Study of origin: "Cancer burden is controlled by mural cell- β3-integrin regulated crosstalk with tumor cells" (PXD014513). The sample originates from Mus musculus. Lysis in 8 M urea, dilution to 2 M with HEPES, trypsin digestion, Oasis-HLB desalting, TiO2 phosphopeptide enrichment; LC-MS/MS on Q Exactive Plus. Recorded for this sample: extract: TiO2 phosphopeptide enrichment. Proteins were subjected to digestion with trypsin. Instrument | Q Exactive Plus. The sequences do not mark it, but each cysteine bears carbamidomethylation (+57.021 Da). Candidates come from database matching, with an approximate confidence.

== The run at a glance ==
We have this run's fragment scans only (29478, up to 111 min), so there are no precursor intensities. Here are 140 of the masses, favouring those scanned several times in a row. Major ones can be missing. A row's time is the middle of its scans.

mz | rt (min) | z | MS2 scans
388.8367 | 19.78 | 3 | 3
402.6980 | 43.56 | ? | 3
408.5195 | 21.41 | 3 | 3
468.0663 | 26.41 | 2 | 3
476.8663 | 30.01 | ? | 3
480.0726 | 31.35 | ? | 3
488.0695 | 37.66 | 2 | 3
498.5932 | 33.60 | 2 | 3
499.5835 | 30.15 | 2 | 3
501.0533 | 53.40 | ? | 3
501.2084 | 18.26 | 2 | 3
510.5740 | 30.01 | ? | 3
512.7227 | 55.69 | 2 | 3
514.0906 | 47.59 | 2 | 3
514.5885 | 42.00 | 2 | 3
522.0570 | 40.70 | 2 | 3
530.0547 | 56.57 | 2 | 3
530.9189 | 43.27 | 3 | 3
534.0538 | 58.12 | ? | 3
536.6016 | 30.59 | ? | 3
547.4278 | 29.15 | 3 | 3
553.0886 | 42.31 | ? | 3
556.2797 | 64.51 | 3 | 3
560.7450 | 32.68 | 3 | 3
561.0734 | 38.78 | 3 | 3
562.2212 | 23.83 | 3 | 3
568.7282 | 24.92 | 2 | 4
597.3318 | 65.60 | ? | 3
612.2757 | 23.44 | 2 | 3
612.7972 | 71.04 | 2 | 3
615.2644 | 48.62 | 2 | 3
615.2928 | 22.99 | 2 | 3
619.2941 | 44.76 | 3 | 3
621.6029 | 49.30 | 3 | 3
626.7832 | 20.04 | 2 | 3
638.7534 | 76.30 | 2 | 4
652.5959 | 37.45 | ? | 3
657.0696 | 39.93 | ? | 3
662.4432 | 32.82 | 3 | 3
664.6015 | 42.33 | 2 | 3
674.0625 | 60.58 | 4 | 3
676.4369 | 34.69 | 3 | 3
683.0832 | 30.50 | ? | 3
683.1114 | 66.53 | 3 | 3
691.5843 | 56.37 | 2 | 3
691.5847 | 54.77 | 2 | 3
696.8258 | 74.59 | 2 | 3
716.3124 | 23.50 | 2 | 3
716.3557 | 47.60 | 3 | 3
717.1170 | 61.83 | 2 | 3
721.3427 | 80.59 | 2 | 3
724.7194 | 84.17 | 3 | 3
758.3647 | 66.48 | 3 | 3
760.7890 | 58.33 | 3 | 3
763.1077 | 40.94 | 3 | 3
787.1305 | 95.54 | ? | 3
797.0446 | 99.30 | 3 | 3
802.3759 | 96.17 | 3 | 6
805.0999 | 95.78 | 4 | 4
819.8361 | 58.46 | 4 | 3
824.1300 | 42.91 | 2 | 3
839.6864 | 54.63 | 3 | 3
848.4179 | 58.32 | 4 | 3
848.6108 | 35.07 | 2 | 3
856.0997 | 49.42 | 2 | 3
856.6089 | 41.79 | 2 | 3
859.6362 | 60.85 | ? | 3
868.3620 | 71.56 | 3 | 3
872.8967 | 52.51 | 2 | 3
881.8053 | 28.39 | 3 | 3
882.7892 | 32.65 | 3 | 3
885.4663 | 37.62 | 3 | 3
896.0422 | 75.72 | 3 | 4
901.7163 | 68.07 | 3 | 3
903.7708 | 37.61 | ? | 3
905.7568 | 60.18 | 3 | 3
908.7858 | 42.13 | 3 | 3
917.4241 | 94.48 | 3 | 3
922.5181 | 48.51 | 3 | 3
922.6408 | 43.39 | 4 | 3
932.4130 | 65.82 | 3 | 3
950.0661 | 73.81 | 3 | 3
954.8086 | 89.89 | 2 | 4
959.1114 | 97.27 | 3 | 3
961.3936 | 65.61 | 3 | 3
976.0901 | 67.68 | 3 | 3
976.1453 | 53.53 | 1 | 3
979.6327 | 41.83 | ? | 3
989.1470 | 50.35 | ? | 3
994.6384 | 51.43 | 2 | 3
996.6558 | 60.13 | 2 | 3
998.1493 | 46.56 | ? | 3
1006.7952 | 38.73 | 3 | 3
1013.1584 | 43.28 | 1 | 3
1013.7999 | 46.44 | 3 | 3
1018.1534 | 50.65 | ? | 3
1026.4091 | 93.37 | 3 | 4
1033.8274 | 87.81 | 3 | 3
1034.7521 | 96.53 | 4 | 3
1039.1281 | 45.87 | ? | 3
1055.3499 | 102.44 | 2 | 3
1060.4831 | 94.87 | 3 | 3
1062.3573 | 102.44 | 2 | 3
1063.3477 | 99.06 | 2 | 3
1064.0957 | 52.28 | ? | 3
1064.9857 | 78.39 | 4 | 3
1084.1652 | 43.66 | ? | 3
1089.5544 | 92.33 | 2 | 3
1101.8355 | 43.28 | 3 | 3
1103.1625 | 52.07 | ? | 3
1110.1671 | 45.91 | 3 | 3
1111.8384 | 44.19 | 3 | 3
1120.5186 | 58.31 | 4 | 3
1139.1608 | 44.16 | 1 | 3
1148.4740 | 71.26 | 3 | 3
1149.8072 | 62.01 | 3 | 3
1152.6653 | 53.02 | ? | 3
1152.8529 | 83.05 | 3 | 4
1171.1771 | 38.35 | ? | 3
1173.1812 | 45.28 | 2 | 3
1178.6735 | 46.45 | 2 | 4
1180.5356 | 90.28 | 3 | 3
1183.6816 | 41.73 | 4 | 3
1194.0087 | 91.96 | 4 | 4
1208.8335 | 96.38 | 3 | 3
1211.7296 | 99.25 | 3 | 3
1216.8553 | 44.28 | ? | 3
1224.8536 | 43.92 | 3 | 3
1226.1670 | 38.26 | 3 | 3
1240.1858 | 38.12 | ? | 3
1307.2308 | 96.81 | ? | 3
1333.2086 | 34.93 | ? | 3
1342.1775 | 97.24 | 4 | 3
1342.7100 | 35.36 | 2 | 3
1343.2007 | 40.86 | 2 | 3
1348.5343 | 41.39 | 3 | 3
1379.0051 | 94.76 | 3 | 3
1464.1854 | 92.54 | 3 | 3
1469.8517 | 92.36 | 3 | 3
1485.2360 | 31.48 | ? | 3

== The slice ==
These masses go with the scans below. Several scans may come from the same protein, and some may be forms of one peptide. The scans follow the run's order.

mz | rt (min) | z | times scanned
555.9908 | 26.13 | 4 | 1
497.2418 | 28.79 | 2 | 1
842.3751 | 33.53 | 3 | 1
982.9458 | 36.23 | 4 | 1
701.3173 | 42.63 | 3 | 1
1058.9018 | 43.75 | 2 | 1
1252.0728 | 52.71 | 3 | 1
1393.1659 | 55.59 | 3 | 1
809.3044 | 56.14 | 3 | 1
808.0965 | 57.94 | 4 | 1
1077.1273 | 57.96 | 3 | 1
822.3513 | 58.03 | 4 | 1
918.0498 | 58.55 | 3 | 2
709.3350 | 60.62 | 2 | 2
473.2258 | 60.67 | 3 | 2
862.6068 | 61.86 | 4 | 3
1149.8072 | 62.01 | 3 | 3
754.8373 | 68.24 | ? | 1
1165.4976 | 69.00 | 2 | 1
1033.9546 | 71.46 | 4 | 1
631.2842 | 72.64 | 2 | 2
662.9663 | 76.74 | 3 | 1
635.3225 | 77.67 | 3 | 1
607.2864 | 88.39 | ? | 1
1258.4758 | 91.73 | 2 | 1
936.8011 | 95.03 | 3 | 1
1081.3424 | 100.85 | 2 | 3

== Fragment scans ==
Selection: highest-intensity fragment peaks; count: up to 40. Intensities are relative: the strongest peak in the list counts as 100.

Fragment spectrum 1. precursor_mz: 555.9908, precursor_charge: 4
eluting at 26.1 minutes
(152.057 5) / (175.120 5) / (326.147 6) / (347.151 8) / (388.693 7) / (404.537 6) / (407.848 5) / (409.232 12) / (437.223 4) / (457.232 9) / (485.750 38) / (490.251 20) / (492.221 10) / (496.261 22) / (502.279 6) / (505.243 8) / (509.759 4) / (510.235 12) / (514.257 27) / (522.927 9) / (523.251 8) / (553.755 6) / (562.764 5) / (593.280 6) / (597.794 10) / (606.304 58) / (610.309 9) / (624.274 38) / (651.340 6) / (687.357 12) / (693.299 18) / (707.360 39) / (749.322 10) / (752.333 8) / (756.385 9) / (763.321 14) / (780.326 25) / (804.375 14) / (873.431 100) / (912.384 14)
Proposed sequence: HSTPSNSSNPSGPPS[Phospho]PNSPHR (99%)
Assigned peaks:
(152.057 5) n/a / (175.120 5) y1 / (326.147 6) b3 / (347.151 8) b7-H2O++ / (388.693 7) y7-H3PO4++ / (404.537 6) n/a / (407.848 5) n/a / (409.232 12) y3 / (437.223 4) y8-H3PO4++ / (457.232 9) n/a / (485.750 38) y9-H3PO4++ / (490.251 20) n/a / (492.221 10) b5-H2O / (496.261 22) y4 / (502.279 6) n/a / (505.243 8) n/a / (509.759 4) n/a / (510.235 12) b5 / (514.257 27) y10-H3PO4++ / (522.927 9) n/a / (523.251 8) n/a / (553.755 6) n/a / (562.764 5) n/a / (593.280 6) y5-NH3 / (597.794 10) n/a / (606.304 58) y12-H3PO4++ / (610.309 9) y5 / (624.274 38) b6 / (651.340 6) n/a / (687.357 12) n/a / (693.299 18) b7-H2O / (707.360 39) y6 / (749.322 10) n/a / (752.333 8) n/a / (756.385 9) n/a / (763.321 14) n/a / (780.326 25) b8-H2O / (804.375 14) n/a / (873.431 100) y8-H3PO4 / (912.384 14) b9

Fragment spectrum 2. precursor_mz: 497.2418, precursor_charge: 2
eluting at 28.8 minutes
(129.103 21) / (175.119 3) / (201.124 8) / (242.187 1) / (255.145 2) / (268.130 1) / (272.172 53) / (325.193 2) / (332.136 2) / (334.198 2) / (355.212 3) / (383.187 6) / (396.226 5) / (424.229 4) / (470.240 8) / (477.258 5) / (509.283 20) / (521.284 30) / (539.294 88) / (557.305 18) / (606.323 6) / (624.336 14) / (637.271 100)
Proposed sequence: DLKPST[Phospho]PR (95%)
Assigned peaks:
(129.103 21) n/a / (175.119 3) y1 / (201.124 8) a2 / (242.187 1) LK internal / (255.145 2) y2-NH3 / (268.130 1) n/a / (272.172 53) y2 / (325.193 2) n/a / (332.136 2) n/a / (334.198 2) y6-H3PO4++ / (355.212 3) y3-H3PO4 / (383.187 6) y6++ / (396.226 5) n/a / (424.229 4) n/a / (470.240 8) n/a / (477.258 5) n/a / (509.283 20) n/a / (521.284 30) n/a / (539.294 88) y5-H3PO4 / (557.305 18) n/a / (606.323 6) n/a / (624.336 14) b6-H3PO4 / (637.271 100) y5

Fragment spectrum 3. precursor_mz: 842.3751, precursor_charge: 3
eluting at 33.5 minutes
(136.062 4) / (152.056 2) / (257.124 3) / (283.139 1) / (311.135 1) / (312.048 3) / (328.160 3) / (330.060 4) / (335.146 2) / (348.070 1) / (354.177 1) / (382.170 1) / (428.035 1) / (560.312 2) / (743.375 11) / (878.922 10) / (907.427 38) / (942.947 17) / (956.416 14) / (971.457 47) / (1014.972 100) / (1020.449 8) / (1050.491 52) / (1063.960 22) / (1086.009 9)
Proposed sequence: AANAASGAGGSSAAAGSRPGDGGS[Phospho]LGSGAR (70%); alternatively AANAASGAGGSSAAAGSRPGDGGSLGS[Phospho]GAR (5%)
The doubt is over which residue is modified.
Assigned peaks for the first candidate:
(136.062 4) n/a / (152.056 2) n/a / (257.124 3) b3 / (283.139 1) n/a / (311.135 1) b4-NH3 / (312.048 3) n/a / (328.160 3) b4 / (330.060 4) n/a / (335.146 2) n/a / (348.070 1) n/a / (354.177 1) n/a / (382.170 1) b5-NH3 / (428.035 1) n/a / (560.312 2) y6 / (743.375 11) y9-H3PO4 / (878.922 10) y21-H3PO4++ / (907.427 38) y22-H3PO4++ / (942.947 17) y23-H3PO4++ / (956.416 14) y22++ / (971.457 47) y24-H3PO4++ / (1014.972 100) y25-H3PO4++ / (1020.449 8) y24++ / (1050.491 52) y26-H3PO4++ / (1063.960 22) y25++ / (1086.009 9) y27-H3PO4++

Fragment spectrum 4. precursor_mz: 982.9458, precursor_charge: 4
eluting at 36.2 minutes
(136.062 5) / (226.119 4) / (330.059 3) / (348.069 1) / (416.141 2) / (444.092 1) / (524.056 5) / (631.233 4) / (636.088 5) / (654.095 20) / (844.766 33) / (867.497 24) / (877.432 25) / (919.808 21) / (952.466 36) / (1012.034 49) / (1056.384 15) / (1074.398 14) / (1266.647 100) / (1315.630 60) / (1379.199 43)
Proposed sequence: DGGGENTDEAQPQPQSQS[Phospho]PSSNKRPSNSTPPPTQLSK (45%); alternatively DGGGENTDEAQPQPQS[Phospho]QSPSSNKRPSNSTPPPTQLSK (15%)
The doubt is over which residue is modified.
Assigned peaks for the first candidate:
(136.062 5) n/a / (226.119 4) QP internal / (330.059 3) n/a / (348.069 1) n/a / (416.141 2) b5 / (444.092 1) n/a / (524.056 5) n/a / (631.233 4) b7 / (636.088 5) n/a / (654.095 20) n/a / (844.766 33) n/a / (867.497 24) y8 / (877.432 25) y24+++ / (919.808 21) n/a / (952.466 36) y26+++ / (1012.034 49) y19++ / (1056.384 15) b11-H2O / (1074.398 14) b11 / (1266.647 100) y24-H3PO4++ / (1315.630 60) y24++ / (1379.199 43) y26-H3PO4++

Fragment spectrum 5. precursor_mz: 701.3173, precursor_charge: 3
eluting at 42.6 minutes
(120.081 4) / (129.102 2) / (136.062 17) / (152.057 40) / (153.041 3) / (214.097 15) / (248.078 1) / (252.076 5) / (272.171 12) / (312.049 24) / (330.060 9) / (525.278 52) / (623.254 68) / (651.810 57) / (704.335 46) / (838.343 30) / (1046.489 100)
Proposed sequence: KLSGSCAPSTGFASQPSS[Phospho]PR (75%); alternatively KLSGSCAPSTGFASQPS[Phospho]SPR (10%)
The doubt is over which residue is modified.
Assigned peaks for the first candidate:
(120.081 4) F immonium / (129.102 2) n/a / (136.062 17) n/a / (152.057 40) n/a / (153.041 3) n/a / (214.097 15) n/a / (248.078 1) n/a / (252.076 5) n/a / (272.171 12) y2 / (312.049 24) n/a / (330.060 9) n/a / (525.278 52) y5-H3PO4 / (623.254 68) y5 / (651.810 57) n/a / (704.335 46) b7 / (838.343 30) y7 / (1046.489 100) b11

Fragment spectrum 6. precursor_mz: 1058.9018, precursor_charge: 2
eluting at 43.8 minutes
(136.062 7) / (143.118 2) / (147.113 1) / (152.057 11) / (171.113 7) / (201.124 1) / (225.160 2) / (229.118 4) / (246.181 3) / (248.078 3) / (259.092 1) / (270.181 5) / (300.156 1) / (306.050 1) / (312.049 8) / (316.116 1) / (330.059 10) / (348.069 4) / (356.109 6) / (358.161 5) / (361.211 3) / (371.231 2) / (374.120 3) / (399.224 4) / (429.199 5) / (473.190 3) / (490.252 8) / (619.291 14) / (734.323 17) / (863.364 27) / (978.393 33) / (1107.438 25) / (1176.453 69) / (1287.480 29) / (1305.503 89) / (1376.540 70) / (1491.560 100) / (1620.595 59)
Proposed sequence: VAVEEDAES[Phospho]EDEDEEDVK (99%)
Assigned peaks:
(136.062 7) n/a / (143.118 2) a2 / (147.113 1) y1 / (152.057 11) n/a / (171.113 7) b2 / (201.124 1) VE-CO internal / (225.160 2) n/a / (229.118 4) VE internal / (246.181 3) y2 / (248.078 3) n/a / (259.092 1) EE internal / (270.181 5) b3 / (300.156 1) AVE internal / (306.050 1) n/a / (312.049 8) n/a / (316.116 1) EDA internal / (330.059 10) n/a / (348.069 4) n/a / (356.109 6) EED-H2O internal / (358.161 5) VEE internal / (361.211 3) y3 / (371.231 2) a4 / (374.120 3) EED internal / (399.224 4) b4 / (429.199 5) AVEE internal / (473.190 3) VEED internal / (490.252 8) y4 / (619.291 14) y5 / (734.323 17) y6 / (863.364 27) y7 / (978.393 33) y8 / (1107.438 25) y9 / (1176.453 69) y10-H3PO4 / (1287.480 29) n/a / (1305.503 89) y11-H3PO4 / (1376.540 70) y12-H3PO4 / (1491.560 100) y13-H3PO4 / (1620.595 59) y14-H3PO4

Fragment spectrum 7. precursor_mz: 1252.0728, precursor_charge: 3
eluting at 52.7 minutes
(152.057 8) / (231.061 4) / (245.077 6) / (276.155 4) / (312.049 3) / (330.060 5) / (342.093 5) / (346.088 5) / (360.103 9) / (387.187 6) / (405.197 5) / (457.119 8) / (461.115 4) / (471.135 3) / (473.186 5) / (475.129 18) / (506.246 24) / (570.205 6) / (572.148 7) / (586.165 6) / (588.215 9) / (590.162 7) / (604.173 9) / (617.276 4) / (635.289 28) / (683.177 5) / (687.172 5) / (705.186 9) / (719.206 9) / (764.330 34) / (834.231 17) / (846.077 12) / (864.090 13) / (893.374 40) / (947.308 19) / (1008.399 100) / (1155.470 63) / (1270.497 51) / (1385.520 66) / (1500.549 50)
Proposed sequence: LDEDDEDDDEDDEDDEDDDDDDFDEEETEEK (90%)
Assigned peaks:
(152.057 8) n/a / (231.061 4) DD internal / (245.077 6) DE internal / (276.155 4) y2 / (312.049 3) n/a / (330.060 5) n/a / (342.093 5) DED-H2O internal / (346.088 5) DDD internal / (360.103 9) DED internal / (387.187 6) y3-H2O / (405.197 5) y3 / (457.119 8) n/a / (461.115 4) DDDD internal / (471.135 3) n/a / (473.186 5) b4 / (475.129 18) DEDD internal / (506.246 24) y4 / (570.205 6) b5-H2O / (572.148 7) n/a / (586.165 6) n/a / (588.215 9) b5 / (590.162 7) n/a / (604.173 9) n/a / (617.276 4) y5-H2O / (635.289 28) y5 / (683.177 5) n/a / (687.172 5) n/a / (705.186 9) n/a / (719.206 9) n/a / (764.330 34) y6 / (834.231 17) n/a / (846.077 12) n/a / (864.090 13) n/a / (893.374 40) y7 / (947.308 19) b8 / (1008.399 100) y8 / (1155.470 63) y9 / (1270.497 51) y10 / (1385.520 66) y11 / (1500.549 50) y12

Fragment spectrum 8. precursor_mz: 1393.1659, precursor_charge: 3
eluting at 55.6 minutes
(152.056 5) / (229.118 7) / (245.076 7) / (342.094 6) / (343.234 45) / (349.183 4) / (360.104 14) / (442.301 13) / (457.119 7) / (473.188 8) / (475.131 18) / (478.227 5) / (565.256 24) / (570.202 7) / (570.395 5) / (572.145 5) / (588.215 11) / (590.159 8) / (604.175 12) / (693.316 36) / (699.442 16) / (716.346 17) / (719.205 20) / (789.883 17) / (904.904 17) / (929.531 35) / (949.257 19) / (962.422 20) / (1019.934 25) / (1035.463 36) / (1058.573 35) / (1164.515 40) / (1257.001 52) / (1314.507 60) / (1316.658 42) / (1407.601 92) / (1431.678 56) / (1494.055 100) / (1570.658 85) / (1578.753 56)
Against scan 7, this peptide measures about 423.28 Da heavier. The peaks in common include that scan's b4 and b5. Moved by the same mass: scan 7's y2 to 699.442 (y6 here), y4 to 929.531 (y8 here), y5 to 1058.573 (y9 here), y7 to 1316.658 (y11 here), y8 to 1431.678 (y12 here).
Proposed sequence: LDEDDEDDDEDDEDDEDDDDDDFDEEETEEKVPVK (99%)
Assigned peaks:
(152.056 5) n/a / (229.118 7) b2 / (245.076 7) DE internal / (342.094 6) DED-H2O internal / (343.234 45) y3 / (349.183 4) n/a / (360.104 14) DED internal / (442.301 13) y4 / (457.119 7) n/a / (473.188 8) b4 / (475.131 18) DEDD internal / (478.227 5) n/a / (565.256 24) n/a / (570.202 7) b5-H2O / (570.395 5) y5 / (572.145 5) n/a / (588.215 11) b5 / (590.159 8) n/a / (604.175 12) n/a / (693.316 36) n/a / (699.442 16) y6 / (716.346 17) y12++ / (719.205 20) n/a / (789.883 17) y13++ / (904.904 17) y15++ / (929.531 35) y8 / (949.257 19) n/a / (962.422 20) y16++ / (1019.934 25) y17++ / (1035.463 36) n/a / (1058.573 35) y9 / (1164.515 40) n/a / (1257.001 52) y21++ / (1314.507 60) y22++ / (1316.658 42) y11 / (1407.601 92) n/a / (1431.678 56) y12 / (1494.055 100) y25++ / (1570.658 85) n/a / (1578.753 56) y13

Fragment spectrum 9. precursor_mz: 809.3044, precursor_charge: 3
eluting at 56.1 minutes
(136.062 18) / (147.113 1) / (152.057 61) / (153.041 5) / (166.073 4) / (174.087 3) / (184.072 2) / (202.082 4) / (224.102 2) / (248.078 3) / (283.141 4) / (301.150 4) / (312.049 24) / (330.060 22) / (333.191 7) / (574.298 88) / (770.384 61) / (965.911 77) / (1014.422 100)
Proposed sequence: NSVCLERDS[Phospho]S[Phospho]DEDNAPGSWK (85%)
Assigned peaks:
(136.062 18) n/a / (147.113 1) y1 / (152.057 61) n/a / (153.041 5) n/a / (166.073 4) n/a / (174.087 3) a2 / (184.072 2) b2-H2O / (202.082 4) b2 / (224.102 2) n/a / (248.078 3) n/a / (283.141 4) b3-H2O / (301.150 4) b3 / (312.049 24) n/a / (330.060 22) n/a / (333.191 7) y2 / (574.298 88) y5 / (770.384 61) n/a / (965.911 77) n/a / (1014.422 100) n/a

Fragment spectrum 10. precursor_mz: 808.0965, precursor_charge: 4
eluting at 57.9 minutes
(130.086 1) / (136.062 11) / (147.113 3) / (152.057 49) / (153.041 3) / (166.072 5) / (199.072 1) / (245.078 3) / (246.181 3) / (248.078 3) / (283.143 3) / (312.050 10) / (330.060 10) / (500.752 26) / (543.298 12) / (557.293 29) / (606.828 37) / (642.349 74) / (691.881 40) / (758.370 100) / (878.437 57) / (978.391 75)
Against scan 6, this peptide measures about 1112.57 Da heavier. The peaks in common include that scan's y1, y2 and y8.
Proposed sequence: SGPVHISGQHLVAVEEDAES[Phospho]EDEDEEDVK (90%)
Assigned peaks:
(130.086 1) y1-NH3 / (136.062 11) n/a / (147.113 3) y1 / (152.057 49) n/a / (153.041 3) n/a / (166.072 5) n/a / (199.072 1) n/a / (245.078 3) ED internal / (246.181 3) y2 / (248.078 3) n/a / (283.143 3) n/a / (312.050 10) n/a / (330.060 10) n/a / (500.752 26) b10++ / (543.298 12) n/a / (557.293 29) b11++ / (606.828 37) b12++ / (642.349 74) b13++ / (691.881 40) b14++ / (758.370 100) n/a / (878.437 57) b17++ / (978.391 75) y8

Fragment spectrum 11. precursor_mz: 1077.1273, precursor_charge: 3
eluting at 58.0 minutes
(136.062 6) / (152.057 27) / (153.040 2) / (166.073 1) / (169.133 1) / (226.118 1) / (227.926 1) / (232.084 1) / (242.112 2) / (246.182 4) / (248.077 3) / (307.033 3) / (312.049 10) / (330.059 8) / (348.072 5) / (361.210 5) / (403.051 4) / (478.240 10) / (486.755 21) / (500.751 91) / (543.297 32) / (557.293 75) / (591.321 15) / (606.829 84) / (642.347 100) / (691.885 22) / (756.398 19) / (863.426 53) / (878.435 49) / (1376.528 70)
Same neutral mass as scan 10, at another charge and at about the same time. Recurring here: scan 10's b10++, b11++, b12++, b13++, b14++, b17++ and y2.
Proposed sequence: SGPVHISGQHLVAVEEDAES[Phospho]EDEDEEDVK (90%)
Assigned peaks:
(136.062 6) n/a / (152.057 27) n/a / (153.040 2) n/a / (166.073 1) n/a / (169.133 1) n/a / (226.118 1) n/a / (227.926 1) n/a / (232.084 1) n/a / (242.112 2) b3 / (246.182 4) y2 / (248.077 3) n/a / (307.033 3) n/a / (312.049 10) n/a / (330.059 8) n/a / (348.072 5) n/a / (361.210 5) y3 / (403.051 4) n/a / (478.240 10) b5 / (486.755 21) n/a / (500.751 91) b10++ / (543.297 32) n/a / (557.293 75) b11++ / (591.321 15) b6 / (606.829 84) b12++ / (642.347 100) b13++ / (691.885 22) b14++ / (756.398 19) b15++ / (863.426 53) b9 / (878.435 49) b17++ / (1376.528 70) y12-H3PO4

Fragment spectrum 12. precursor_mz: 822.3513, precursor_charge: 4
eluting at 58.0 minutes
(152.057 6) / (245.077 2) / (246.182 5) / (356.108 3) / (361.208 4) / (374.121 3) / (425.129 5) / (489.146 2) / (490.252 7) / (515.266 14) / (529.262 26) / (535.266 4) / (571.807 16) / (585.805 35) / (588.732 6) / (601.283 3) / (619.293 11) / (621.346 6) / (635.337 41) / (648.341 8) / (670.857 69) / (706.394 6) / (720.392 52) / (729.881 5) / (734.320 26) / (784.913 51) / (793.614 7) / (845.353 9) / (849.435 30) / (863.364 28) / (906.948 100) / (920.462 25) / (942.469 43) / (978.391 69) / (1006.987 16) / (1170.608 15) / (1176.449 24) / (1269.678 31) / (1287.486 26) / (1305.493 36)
Compared with scan 11, the neutral mass is about 57.02 Da heavier. The peaks in common include that scan's y2 and y3. Moved by the same mass, divided by the ion's charge: that scan's b5 to 535.266 (b6 here), b6 to 648.341 (b7 here), b9 to 920.462 (b10 here), b10++ to 529.262 (b11++ here), b11++ to 585.805 (b12++ here).
Proposed sequence: GSGPVHISGQHLVAVEEDAES[Phospho]EDEDEEDVK (99%)
Assigned peaks:
(152.057 6) n/a / (245.077 2) ED internal / (246.182 5) y2 / (356.108 3) EED-H2O internal / (361.208 4) y3 / (374.121 3) EED internal / (425.129 5) n/a / (489.146 2) EDED internal / (490.252 7) y4 / (515.266 14) n/a / (529.262 26) b11++ / (535.266 4) b6 / (571.807 16) n/a / (585.805 35) b12++ / (588.732 6) y10-H3PO4++ / (601.283 3) y5-H2O / (619.293 11) y5 / (621.346 6) n/a / (635.337 41) b13++ / (648.341 8) b7 / (670.857 69) b14++ / (706.394 6) n/a / (720.392 52) b15++ / (729.881 5) n/a / (734.320 26) y6 / (784.913 51) b16++ / (793.614 7) n/a / (845.353 9) y7-H2O / (849.435 30) b17++ / (863.364 28) y7 / (906.948 100) b18++ / (920.462 25) b10 / (942.469 43) b19++ / (978.391 69) y8 / (1006.987 16) b20++ / (1170.608 15) b12 / (1176.449 24) y10-H3PO4 / (1269.678 31) b13 / (1287.486 26) n/a / (1305.493 36) y11-H3PO4

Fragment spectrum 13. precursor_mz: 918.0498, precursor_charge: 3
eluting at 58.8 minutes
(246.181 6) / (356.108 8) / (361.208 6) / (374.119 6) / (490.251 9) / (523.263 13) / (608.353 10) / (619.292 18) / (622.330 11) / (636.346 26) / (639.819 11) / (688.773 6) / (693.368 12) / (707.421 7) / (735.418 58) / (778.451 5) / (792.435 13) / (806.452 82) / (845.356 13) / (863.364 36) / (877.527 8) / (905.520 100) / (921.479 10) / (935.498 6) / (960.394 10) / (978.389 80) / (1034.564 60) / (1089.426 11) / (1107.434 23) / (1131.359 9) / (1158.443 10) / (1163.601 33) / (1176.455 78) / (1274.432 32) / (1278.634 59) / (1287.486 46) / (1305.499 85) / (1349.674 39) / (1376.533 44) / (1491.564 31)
Compared with scan 10, this peptide measures about 477.23 Da lighter. Shared peaks include scan 10's y2 and y8. Shifted by that mass, divided by the ion's charge: scan 10's b17++ to 639.819 (b12++ here).
Proposed sequence: ISGQHLVAVEEDAES[Phospho]EDEDEEDVK (99%)
Assigned peaks:
(246.181 6) y2 / (356.108 8) EED-H2O internal / (361.208 6) y3 / (374.119 6) EED internal / (490.251 9) y4 / (523.263 13) b5 / (608.353 10) a6 / (619.292 18) y5 / (622.330 11) n/a / (636.346 26) b6 / (639.819 11) b12++ / (688.773 6) y12-H3PO4++ / (693.368 12) n/a / (707.421 7) a7 / (735.418 58) b7 / (778.451 5) n/a / (792.435 13) n/a / (806.452 82) b8 / (845.356 13) y7-H2O / (863.364 36) y7 / (877.527 8) a9 / (905.520 100) b9 / (921.479 10) n/a / (935.498 6) n/a / (960.394 10) n/a / (978.389 80) y8 / (1034.564 60) b10 / (1089.426 11) y9-H2O / (1107.434 23) y9 / (1131.359 9) n/a / (1158.443 10) n/a / (1163.601 33) b11 / (1176.455 78) y10-H3PO4 / (1274.432 32) y10 / (1278.634 59) b12 / (1287.486 46) n/a / (1305.499 85) y11-H3PO4 / (1349.674 39) b13 / (1376.533 44) y12-H3PO4 / (1491.564 31) y13-H3PO4

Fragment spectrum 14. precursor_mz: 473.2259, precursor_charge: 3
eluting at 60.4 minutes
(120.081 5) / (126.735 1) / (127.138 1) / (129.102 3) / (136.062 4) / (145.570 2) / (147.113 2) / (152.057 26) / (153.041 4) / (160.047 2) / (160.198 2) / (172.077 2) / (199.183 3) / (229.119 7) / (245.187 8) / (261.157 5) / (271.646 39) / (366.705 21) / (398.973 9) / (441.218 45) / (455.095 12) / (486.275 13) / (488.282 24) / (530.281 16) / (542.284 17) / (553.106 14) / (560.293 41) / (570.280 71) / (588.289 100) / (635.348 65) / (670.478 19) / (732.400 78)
Proposed sequence: RQS[Phospho]SFPFNLNK (55%); alternatively RQSS[Phospho]FPFNLNK (45%)
The doubt is over which residue is modified.
Assigned peaks for the first candidate:
(120.081 5) F immonium / (126.735 1) n/a / (127.138 1) n/a / (129.102 3) y1-H2O / (136.062 4) n/a / (145.570 2) n/a / (147.113 2) y1 / (152.057 26) n/a / (153.041 4) n/a / (160.047 2) n/a / (160.198 2) n/a / (172.077 2) n/a / (199.183 3) n/a / (229.119 7) n/a / (245.187 8) n/a / (261.157 5) y2 / (271.646 39) n/a / (366.705 21) y6++ / (398.973 9) n/a / (441.218 45) b4-H3PO4 / (455.095 12) n/a / (486.275 13) n/a / (488.282 24) y4 / (530.281 16) n/a / (542.284 17) n/a / (553.106 14) n/a / (560.293 41) n/a / (570.280 71) n/a / (588.289 100) b5-H3PO4 / (635.348 65) y5 / (670.478 19) n/a / (732.400 78) y6

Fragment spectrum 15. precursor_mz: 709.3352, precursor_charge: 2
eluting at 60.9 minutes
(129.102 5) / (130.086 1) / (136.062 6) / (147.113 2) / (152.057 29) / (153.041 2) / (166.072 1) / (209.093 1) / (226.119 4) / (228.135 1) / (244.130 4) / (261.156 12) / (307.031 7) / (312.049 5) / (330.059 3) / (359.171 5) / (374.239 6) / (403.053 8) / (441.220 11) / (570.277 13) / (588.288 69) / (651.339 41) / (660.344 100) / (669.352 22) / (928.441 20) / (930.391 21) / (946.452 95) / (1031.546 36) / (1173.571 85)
Proposed sequence: RQSS[Phospho]FPFNLNK (65%); alternatively RQS[Phospho]SFPFNLNK (30%)
The doubt is over which residue is modified.
Assigned peaks for the first candidate:
(129.102 5) y1-H2O / (130.086 1) y1-NH3 / (136.062 6) n/a / (147.113 2) y1 / (152.057 29) n/a / (153.041 2) n/a / (166.072 1) n/a / (209.093 1) n/a / (226.119 4) n/a / (228.135 1) NL internal / (244.130 4) y2-NH3 / (261.156 12) y2 / (307.031 7) n/a / (312.049 5) n/a / (330.059 3) n/a / (359.171 5) PFN internal / (374.239 6) y3 / (403.053 8) n/a / (441.220 11) b4-H3PO4 / (570.277 13) n/a / (588.288 69) b5-H3PO4 / (651.339 41) n/a / (660.344 100) prec-H3PO4++ / (669.352 22) n/a / (928.441 20) n/a / (930.391 21) b7 / (946.452 95) b8-H3PO4 / (1031.546 36) n/a / (1173.571 85) b10-H3PO4

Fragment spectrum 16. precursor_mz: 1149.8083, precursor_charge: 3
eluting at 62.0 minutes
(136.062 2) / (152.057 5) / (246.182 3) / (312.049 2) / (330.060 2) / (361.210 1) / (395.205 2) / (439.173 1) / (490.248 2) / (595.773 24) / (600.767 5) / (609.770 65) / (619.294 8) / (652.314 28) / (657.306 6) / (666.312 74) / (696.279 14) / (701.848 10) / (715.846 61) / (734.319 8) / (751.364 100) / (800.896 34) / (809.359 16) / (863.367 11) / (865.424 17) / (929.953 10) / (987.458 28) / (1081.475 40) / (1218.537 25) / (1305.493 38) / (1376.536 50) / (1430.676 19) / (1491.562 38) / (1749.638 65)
Proposed sequence: CGSGPVHISGQHLVAVEEDAES[Phospho]EDEDEEDVK with an M+1 precursor (65%); alternatively CGS[Phospho]GPVHISGQ[Deamidated]HLVAVEEDAESEDEDEEDVK (20%)
Assigned peaks for the first candidate:
(136.062 2) n/a / (152.057 5) n/a / (246.182 3) y2 / (312.049 2) n/a / (330.060 2) n/a / (361.210 1) y3 / (395.205 2) HISG internal / (439.173 1) n/a / (490.248 2) y4 / (595.773 24) n/a / (600.767 5) b12-NH3++ / (609.770 65) n/a / (619.294 8) y5 / (652.314 28) n/a / (657.306 6) b13-NH3++ / (666.312 74) n/a / (696.279 14) n/a / (701.848 10) n/a / (715.846 61) n/a / (734.319 8) y6 / (751.364 100) n/a / (800.896 34) n/a / (809.359 16) n/a / (863.367 11) y7 / (865.424 17) n/a / (929.953 10) n/a / (987.458 28) n/a / (1081.475 40) n/a / (1218.537 25) n/a / (1305.493 38) y11-H3PO4 / (1376.536 50) y12-H3PO4 / (1430.676 19) n/a / (1491.562 38) y13-H3PO4 / (1749.638 65) y15-H3PO4

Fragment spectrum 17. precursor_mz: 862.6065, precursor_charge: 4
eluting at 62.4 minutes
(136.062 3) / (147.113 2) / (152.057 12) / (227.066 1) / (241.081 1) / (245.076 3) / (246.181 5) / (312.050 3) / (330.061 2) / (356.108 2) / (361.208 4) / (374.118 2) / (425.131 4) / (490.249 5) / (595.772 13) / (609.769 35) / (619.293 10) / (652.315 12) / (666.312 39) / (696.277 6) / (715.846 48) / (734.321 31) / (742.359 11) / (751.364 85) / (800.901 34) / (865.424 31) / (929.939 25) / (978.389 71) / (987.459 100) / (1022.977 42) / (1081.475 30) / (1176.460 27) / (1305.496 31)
Proposed sequence: CGS[Phospho]GPVHISGQ[Deamidated]HLVAVEEDAESEDEDEEDVK (35%); alternatively CGSGPVHISGQHLVAVEEDAES[Phospho]EDEDEEDVK with an M+1 precursor (30%); alternatively CGSGPVHIS[Phospho]GQHLVAVEEDAESEDEDEEDVK with an M+1 precursor (15%); alternatively CGS[Phospho]GPVHISGQHLVAVEEDAESEDEDEEDVK with an M+1 precursor (10%)
Assigned peaks for the first candidate:
(136.062 3) n/a / (147.113 2) y1 / (152.057 12) n/a / (227.066 1) n/a / (241.081 1) n/a / (245.076 3) n/a / (246.181 5) y2 / (312.050 3) n/a / (330.061 2) n/a / (356.108 2) EED-H2O internal / (361.208 4) y3 / (374.118 2) EED internal / (425.131 4) n/a / (490.249 5) y4 / (595.772 13) n/a / (609.769 35) n/a / (619.293 10) y5 / (652.315 12) n/a / (666.312 39) n/a / (696.277 6) n/a / (715.846 48) n/a / (734.321 31) y6 / (742.359 11) b15-H3PO4++ / (751.364 85) n/a / (800.901 34) n/a / (865.424 31) n/a / (929.939 25) n/a / (978.389 71) y8 / (987.459 100) n/a / (1022.977 42) n/a / (1081.475 30) n/a / (1176.460 27) y10-H2O / (1305.496 31) y11-H2O

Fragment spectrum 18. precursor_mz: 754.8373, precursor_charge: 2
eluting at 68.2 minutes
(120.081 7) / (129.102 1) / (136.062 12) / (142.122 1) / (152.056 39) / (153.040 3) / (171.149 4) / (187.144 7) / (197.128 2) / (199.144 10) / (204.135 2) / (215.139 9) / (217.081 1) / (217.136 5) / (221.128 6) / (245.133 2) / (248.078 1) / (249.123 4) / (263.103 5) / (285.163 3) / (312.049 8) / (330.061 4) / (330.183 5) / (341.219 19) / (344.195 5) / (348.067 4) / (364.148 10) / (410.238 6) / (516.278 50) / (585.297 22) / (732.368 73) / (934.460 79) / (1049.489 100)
Proposed sequence: LTFDTTFS[Phospho]PNTGK (99%)
Assigned peaks:
(120.081 7) F immonium / (129.102 1) y1-H2O / (136.062 12) n/a / (142.122 1) n/a / (152.056 39) n/a / (153.040 3) n/a / (171.149 4) n/a / (187.144 7) a2 / (197.128 2) b2-H2O / (199.144 10) n/a / (204.135 2) y2 / (215.139 9) b2 / (217.081 1) DT internal / (217.136 5) n/a / (221.128 6) TF-CO internal / (245.133 2) n/a / (248.078 1) n/a / (249.123 4) TF internal / (263.103 5) FD internal / (285.163 3) n/a / (312.049 8) n/a / (330.061 4) n/a / (330.183 5) n/a / (341.219 19) n/a / (344.195 5) b3-H2O / (348.067 4) n/a / (364.148 10) TFD internal / (410.238 6) n/a / (516.278 50) y5 / (585.297 22) y6-H3PO4 / (732.368 73) y7-H3PO4 / (934.460 79) y9-H3PO4 / (1049.489 100) y10-H3PO4

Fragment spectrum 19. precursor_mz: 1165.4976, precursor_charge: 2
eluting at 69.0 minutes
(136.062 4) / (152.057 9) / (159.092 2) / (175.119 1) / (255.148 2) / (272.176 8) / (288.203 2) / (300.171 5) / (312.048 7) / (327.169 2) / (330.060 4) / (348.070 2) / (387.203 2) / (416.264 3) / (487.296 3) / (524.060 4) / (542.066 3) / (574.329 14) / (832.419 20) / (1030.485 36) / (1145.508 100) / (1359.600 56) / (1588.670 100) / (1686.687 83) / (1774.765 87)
Proposed sequence: WLSASVNDDVDT[Phospho]DEESAQLR (99%)
Assigned peaks:
(136.062 4) n/a / (152.057 9) n/a / (159.092 2) W immonium / (175.119 1) y1 / (255.148 2) n/a / (272.176 8) a2 / (288.203 2) y2 / (300.171 5) b2 / (312.048 7) n/a / (327.169 2) n/a / (330.060 4) n/a / (348.070 2) n/a / (387.203 2) b3 / (416.264 3) y3 / (487.296 3) y4 / (524.060 4) n/a / (542.066 3) n/a / (574.329 14) y5 / (832.419 20) y7 / (1030.485 36) y9-H3PO4 / (1145.508 100) y10-H3PO4 / (1359.600 56) y12-H3PO4 / (1588.670 100) y14-H3PO4 / (1686.687 83) n/a / (1774.765 87) y16-H3PO4

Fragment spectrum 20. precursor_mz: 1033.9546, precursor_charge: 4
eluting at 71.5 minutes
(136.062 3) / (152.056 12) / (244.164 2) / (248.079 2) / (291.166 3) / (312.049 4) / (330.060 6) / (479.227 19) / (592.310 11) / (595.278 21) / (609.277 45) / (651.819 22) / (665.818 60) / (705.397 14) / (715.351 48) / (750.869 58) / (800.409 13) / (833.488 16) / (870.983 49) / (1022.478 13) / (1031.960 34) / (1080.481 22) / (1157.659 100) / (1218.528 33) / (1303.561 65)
Proposed sequence: CGSGPVHISGQHLVAVEEDAES[Phospho]EDEDEEDVKLLGMSGK (90%)
Assigned peaks:
(136.062 3) n/a / (152.056 12) n/a / (244.164 2) n/a / (248.079 2) n/a / (291.166 3) y3 / (312.049 4) n/a / (330.060 6) n/a / (479.227 19) y5 / (592.310 11) y6 / (595.278 21) n/a / (609.277 45) b12++ / (651.819 22) n/a / (665.818 60) b13++ / (705.397 14) y7 / (715.351 48) b14++ / (750.869 58) b15++ / (800.409 13) b16++ / (833.488 16) y8 / (870.983 49) n/a / (1022.478 13) b20++ / (1031.960 34) y19-H3PO4++ / (1080.481 22) b11 / (1157.659 100) n/a / (1218.528 33) n/a / (1303.561 65) y24-H3PO4++

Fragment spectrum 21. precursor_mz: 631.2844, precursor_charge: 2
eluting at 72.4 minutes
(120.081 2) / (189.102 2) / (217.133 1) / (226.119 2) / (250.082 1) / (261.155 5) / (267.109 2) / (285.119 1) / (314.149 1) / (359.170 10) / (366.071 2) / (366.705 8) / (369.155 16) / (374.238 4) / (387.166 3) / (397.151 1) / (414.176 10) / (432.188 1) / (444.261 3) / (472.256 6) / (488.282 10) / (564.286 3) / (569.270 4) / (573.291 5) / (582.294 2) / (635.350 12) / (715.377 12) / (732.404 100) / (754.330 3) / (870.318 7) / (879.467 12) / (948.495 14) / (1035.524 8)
Proposed sequence: QSS[Phospho]FPFNLNK (70%); alternatively QS[Phospho]SFPFNLNK (25%)
The doubt is over which residue is modified.
Assigned peaks for the first candidate:
(120.081 2) F immonium / (189.102 2) n/a / (217.133 1) n/a / (226.119 2) n/a / (250.082 1) n/a / (261.155 5) y2 / (267.109 2) n/a / (285.119 1) b3-H3PO4 / (314.149 1) n/a / (359.170 10) PFN internal / (366.071 2) b3-NH3 / (366.705 8) y6++ / (369.155 16) n/a / (374.238 4) y3 / (387.166 3) n/a / (397.151 1) n/a / (414.176 10) n/a / (432.188 1) b4-H3PO4 / (444.261 3) n/a / (472.256 6) PFNL internal / (488.282 10) y4 / (564.286 3) n/a / (569.270 4) n/a / (573.291 5) n/a / (582.294 2) prec-H3PO4++ / (635.350 12) y5 / (715.377 12) y6-NH3 / (732.404 100) y6 / (754.330 3) n/a / (870.318 7) b7-H2O / (879.467 12) y7 / (948.495 14) y8-H3PO4 / (1035.524 8) y9-H3PO4

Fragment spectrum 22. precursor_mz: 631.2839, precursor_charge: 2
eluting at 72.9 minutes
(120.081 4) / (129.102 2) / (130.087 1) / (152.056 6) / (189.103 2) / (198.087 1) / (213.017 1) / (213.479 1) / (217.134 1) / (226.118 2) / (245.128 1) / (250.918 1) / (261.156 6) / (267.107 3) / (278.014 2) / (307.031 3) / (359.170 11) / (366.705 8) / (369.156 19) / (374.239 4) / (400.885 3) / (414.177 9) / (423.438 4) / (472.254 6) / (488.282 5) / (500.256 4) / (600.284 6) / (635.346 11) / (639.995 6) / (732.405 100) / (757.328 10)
Proposed sequence: QS[Phospho]SFPFNLNK (65%); alternatively QSS[Phospho]FPFNLNK (30%)
The doubt is over which residue is modified.
Assigned peaks for the first candidate:
(120.081 4) F immonium / (129.102 2) y1-H2O / (130.087 1) y1-NH3 / (152.056 6) n/a / (189.103 2) n/a / (198.087 1) b2-H3PO4 / (213.017 1) n/a / (213.479 1) n/a / (217.134 1) FP-CO internal / (226.118 2) n/a / (245.128 1) FP internal / (250.918 1) n/a / (261.156 6) y2 / (267.107 3) n/a / (278.014 2) n/a / (307.031 3) n/a / (359.170 11) PFN internal / (366.705 8) y6++ / (369.156 19) n/a / (374.239 4) y3 / (400.885 3) n/a / (414.177 9) n/a / (423.438 4) n/a / (472.254 6) PFNL internal / (488.282 5) y4 / (500.256 4) n/a / (600.284 6) n/a / (635.346 11) y5 / (639.995 6) n/a / (732.405 100) y6 / (757.328 10) n/a

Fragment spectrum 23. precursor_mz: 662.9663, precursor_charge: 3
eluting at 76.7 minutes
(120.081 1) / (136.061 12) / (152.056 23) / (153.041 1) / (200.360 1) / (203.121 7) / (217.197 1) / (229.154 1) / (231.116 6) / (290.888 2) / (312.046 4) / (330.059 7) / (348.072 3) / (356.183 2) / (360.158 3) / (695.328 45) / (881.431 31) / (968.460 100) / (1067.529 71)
Proposed sequence: MVEAPS[Phospho]PQVSSVFQNMR (90%)
Assigned peaks:
(120.081 1) F immonium / (136.061 12) n/a / (152.056 23) n/a / (153.041 1) n/a / (200.360 1) n/a / (203.121 7) a2 / (217.197 1) n/a / (229.154 1) n/a / (231.116 6) b2 / (290.888 2) n/a / (312.046 4) n/a / (330.059 7) n/a / (348.072 3) n/a / (356.183 2) n/a / (360.158 3) b3 / (695.328 45) y5 / (881.431 31) y7 / (968.460 100) y8 / (1067.529 71) y9

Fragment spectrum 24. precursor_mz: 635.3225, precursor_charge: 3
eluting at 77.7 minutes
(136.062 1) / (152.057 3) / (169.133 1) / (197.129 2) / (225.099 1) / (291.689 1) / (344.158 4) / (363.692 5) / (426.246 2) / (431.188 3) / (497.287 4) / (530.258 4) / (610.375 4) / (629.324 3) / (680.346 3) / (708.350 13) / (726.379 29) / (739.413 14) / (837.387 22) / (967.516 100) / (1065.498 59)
Proposed sequence: SRLS[Phospho]AIEIDIPVVSHST (70%); alternatively S[Phospho]RLSAIEIDIPVVSHST (30%)
The doubt is over which residue is modified.
Assigned peaks for the first candidate:
(136.062 1) n/a / (152.057 3) n/a / (169.133 1) PV-CO internal / (197.129 2) PV internal / (225.099 1) SH internal / (291.689 1) n/a / (344.158 4) y3 / (363.692 5) y7++ / (426.246 2) b4-H3PO4 / (431.188 3) y4 / (497.287 4) b5-H3PO4 / (530.258 4) y5 / (610.375 4) b6-H3PO4 / (629.324 3) y6 / (680.346 3) a6 / (708.350 13) b6 / (726.379 29) y7 / (739.413 14) b7-H3PO4 / (837.387 22) b7 / (967.516 100) b9-H3PO4 / (1065.498 59) b9

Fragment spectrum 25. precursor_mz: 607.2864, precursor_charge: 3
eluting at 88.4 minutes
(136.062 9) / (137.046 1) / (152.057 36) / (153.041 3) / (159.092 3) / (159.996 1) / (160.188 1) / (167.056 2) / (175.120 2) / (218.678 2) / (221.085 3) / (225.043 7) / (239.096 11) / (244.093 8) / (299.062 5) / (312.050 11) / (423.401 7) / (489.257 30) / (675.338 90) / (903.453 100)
Proposed sequence: MTDQEAIQDLWQWR (90%)
Assigned peaks:
(136.062 9) n/a / (137.046 1) n/a / (152.057 36) n/a / (153.041 3) n/a / (159.092 3) W immonium / (159.996 1) n/a / (160.188 1) n/a / (167.056 2) n/a / (175.120 2) y1 / (218.678 2) n/a / (221.085 3) n/a / (225.043 7) n/a / (239.096 11) n/a / (244.093 8) DQ internal / (299.062 5) n/a / (312.050 11) n/a / (423.401 7) n/a / (489.257 30) y3 / (675.338 90) y4 / (903.453 100) y6

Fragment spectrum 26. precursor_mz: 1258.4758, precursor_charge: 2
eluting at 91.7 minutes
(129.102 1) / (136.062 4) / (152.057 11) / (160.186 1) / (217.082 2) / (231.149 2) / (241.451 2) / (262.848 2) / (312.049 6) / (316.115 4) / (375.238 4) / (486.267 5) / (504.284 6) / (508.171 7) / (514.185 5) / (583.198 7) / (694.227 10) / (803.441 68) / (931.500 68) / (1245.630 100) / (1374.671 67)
Proposed sequence: KFVEWLQNAEEES[Phospho]ESEGEES[Phospho] (45%); alternatively KFVEWLQNAEEESES[Phospho]EGEES[Phospho] (30%); alternatively KFVEWLQNAEEES[Phospho]ES[Phospho]EGEES (15%)
The doubt is over which residue is modified.
Assigned peaks for the first candidate:
(129.102 1) n/a / (136.062 4) n/a / (152.057 11) n/a / (160.186 1) n/a / (217.082 2) y2-H3PO4 / (231.149 2) n/a / (241.451 2) n/a / (262.848 2) n/a / (312.049 6) n/a / (316.115 4) EGE internal / (375.238 4) b3 / (486.267 5) b4-H2O / (504.284 6) b4 / (508.171 7) n/a / (514.185 5) n/a / (583.198 7) n/a / (694.227 10) n/a / (803.441 68) b6 / (931.500 68) b7 / (1245.630 100) b10 / (1374.671 67) b11

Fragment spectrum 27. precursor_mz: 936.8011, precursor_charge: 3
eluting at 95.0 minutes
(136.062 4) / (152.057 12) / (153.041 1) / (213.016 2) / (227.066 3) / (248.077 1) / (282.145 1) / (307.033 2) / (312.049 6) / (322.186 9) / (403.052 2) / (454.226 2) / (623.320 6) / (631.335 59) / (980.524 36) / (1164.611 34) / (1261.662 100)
Proposed sequence: TPVSSTLPVATQS[Phospho]PTPPSPLFSVDFR (20%); alternatively T[Phospho]PVSSTLPVATQSPTPPSPLFSVDFR (15%); alternatively TPVSS[Phospho]TLPVATQSPTPPSPLFSVDFR (5%); alternatively TPVS[Phospho]STLPVATQSPTPPSPLFSVDFR (5%)
The doubt is over which residue is modified.
Assigned peaks for the first candidate:
(136.062 4) n/a / (152.057 12) n/a / (153.041 1) n/a / (213.016 2) n/a / (227.066 3) n/a / (248.077 1) n/a / (282.145 1) PPS internal / (307.033 2) n/a / (312.049 6) n/a / (322.186 9) y2 / (403.052 2) n/a / (454.226 2) n/a / (623.320 6) y5 / (631.335 59) y11++ / (980.524 36) y8 / (1164.611 34) y10 / (1261.662 100) y11

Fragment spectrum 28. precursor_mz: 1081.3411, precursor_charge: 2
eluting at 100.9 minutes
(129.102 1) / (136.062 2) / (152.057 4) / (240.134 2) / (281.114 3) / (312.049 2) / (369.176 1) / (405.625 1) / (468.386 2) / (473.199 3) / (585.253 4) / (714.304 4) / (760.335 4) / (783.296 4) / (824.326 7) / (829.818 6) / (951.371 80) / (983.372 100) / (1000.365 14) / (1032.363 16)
Proposed sequence: none found

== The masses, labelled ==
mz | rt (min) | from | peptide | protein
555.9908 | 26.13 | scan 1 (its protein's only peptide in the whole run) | HSTPSNSSNPSGPPS[Phospho]PNSPHR | Cdc42bpb (rests on one peptide)
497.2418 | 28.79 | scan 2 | DLKPST[Phospho]PR | Npm1
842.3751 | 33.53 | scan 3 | AANAASGAGGSSAAAGSRPGDGGS[Phospho]LGSGAR (uncertain) | Cdv3, if the peptide is right
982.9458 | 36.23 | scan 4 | DGGGENTDEAQPQPQSQS[Phospho]PSSNKRPSNSTPPPTQLSK (only a guess) | Ppp2r5d, if the peptide is right
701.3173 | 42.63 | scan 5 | KLSGSCAPSTGFASQPSS[Phospho]PR (site uncertain) | Helb
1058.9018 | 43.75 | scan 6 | VAVEEDAES[Phospho]EDEDEEDVK | Npm1
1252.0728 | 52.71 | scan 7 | LDEDDEDDDEDDEDDEDDDDDDFDEEETEEK | Npm1
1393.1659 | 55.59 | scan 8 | LDEDDEDDDEDDEDDEDDDDDDFDEEETEEKVPVK | Npm1
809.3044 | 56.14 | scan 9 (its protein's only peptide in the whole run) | NSVCLERDS[Phospho]S[Phospho]DEDNAPGSWK | Gen1 (rests on one peptide)
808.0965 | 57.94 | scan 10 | SGPVHISGQHLVAVEEDAES[Phospho]EDEDEEDVK | Npm1
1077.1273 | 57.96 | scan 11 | SGPVHISGQHLVAVEEDAES[Phospho]EDEDEEDVK | Npm1
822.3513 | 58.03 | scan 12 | GSGPVHISGQHLVAVEEDAES[Phospho]EDEDEEDVK | Npm1
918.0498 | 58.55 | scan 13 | ISGQHLVAVEEDAES[Phospho]EDEDEEDVK | Npm1
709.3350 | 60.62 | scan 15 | RQSS[Phospho]FPFNLNK (site uncertain) | Ppp2r5d
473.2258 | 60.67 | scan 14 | RQS[Phospho]SFPFNLNK (site uncertain) | Ppp2r5d
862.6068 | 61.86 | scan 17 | CGS[Phospho]GPVHISGQ[Deamidated]HLVAVEEDAESEDEDEEDVK (modification uncertain) | Npm1
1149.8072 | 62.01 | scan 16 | CGSGPVHISGQHLVAVEEDAES[Phospho]EDEDEEDVK with an M+1 precursor (modification uncertain) | Npm1
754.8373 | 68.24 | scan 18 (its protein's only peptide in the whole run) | LTFDTTFS[Phospho]PNTGK | Vdac2 (rests on one peptide)
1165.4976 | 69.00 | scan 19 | WLSASVNDDVDT[Phospho]DEESAQLR | Helb
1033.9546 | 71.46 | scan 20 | CGSGPVHISGQHLVAVEEDAES[Phospho]EDEDEEDVKLLGMSGK | Npm1
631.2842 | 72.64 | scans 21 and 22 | QSS[Phospho]FPFNLNK (site uncertain) | Ppp2r5d
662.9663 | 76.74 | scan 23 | MVEAPS[Phospho]PQVSSVFQNMR | Helb
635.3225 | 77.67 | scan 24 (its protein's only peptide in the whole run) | SRLS[Phospho]AIEIDIPVVSHST (site uncertain) | Cldn12 (rests on one peptide)
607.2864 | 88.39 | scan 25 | MTDQEAIQDLWQWR | Npm1
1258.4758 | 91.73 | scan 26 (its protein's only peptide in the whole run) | KFVEWLQNAEEES[Phospho]ESEGEES[Phospho] (site uncertain) | Bzw2 (rests on one peptide)
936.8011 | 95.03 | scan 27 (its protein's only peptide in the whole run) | TPVSSTLPVATQS[Phospho]PTPPSPLFSVDFR (only a guess) | Rc3h2, if the peptide is right (rests on one peptide)
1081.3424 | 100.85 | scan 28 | unlabelled | -

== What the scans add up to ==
- Scans 2, 6, 7, 8, 10, 11, 12, 13, 16, 17, 20 and 25: 10 peptides of Nucleophosmin (Npm1, Q61937). These scans cover residues 104-141, 158-192, 212-219 and 276-289 of its 292 residues.
- Scans 5, 19 and 23: 3 peptides of DNA helicase B (Helb, Q6NVF4). These scans cover residues 929-948, 981-1000 and 1021-1037 of its 1074 residues.
- Scans 14, 15, 21 and 22: 2 peptides of Serine/threonine-protein phosphatase 2A 56 kDa regulatory subunit (Ppp2r5d, Q7TNL5). These scans cover residues 79-89 of its 595 residues. Scan 4 may belong here too.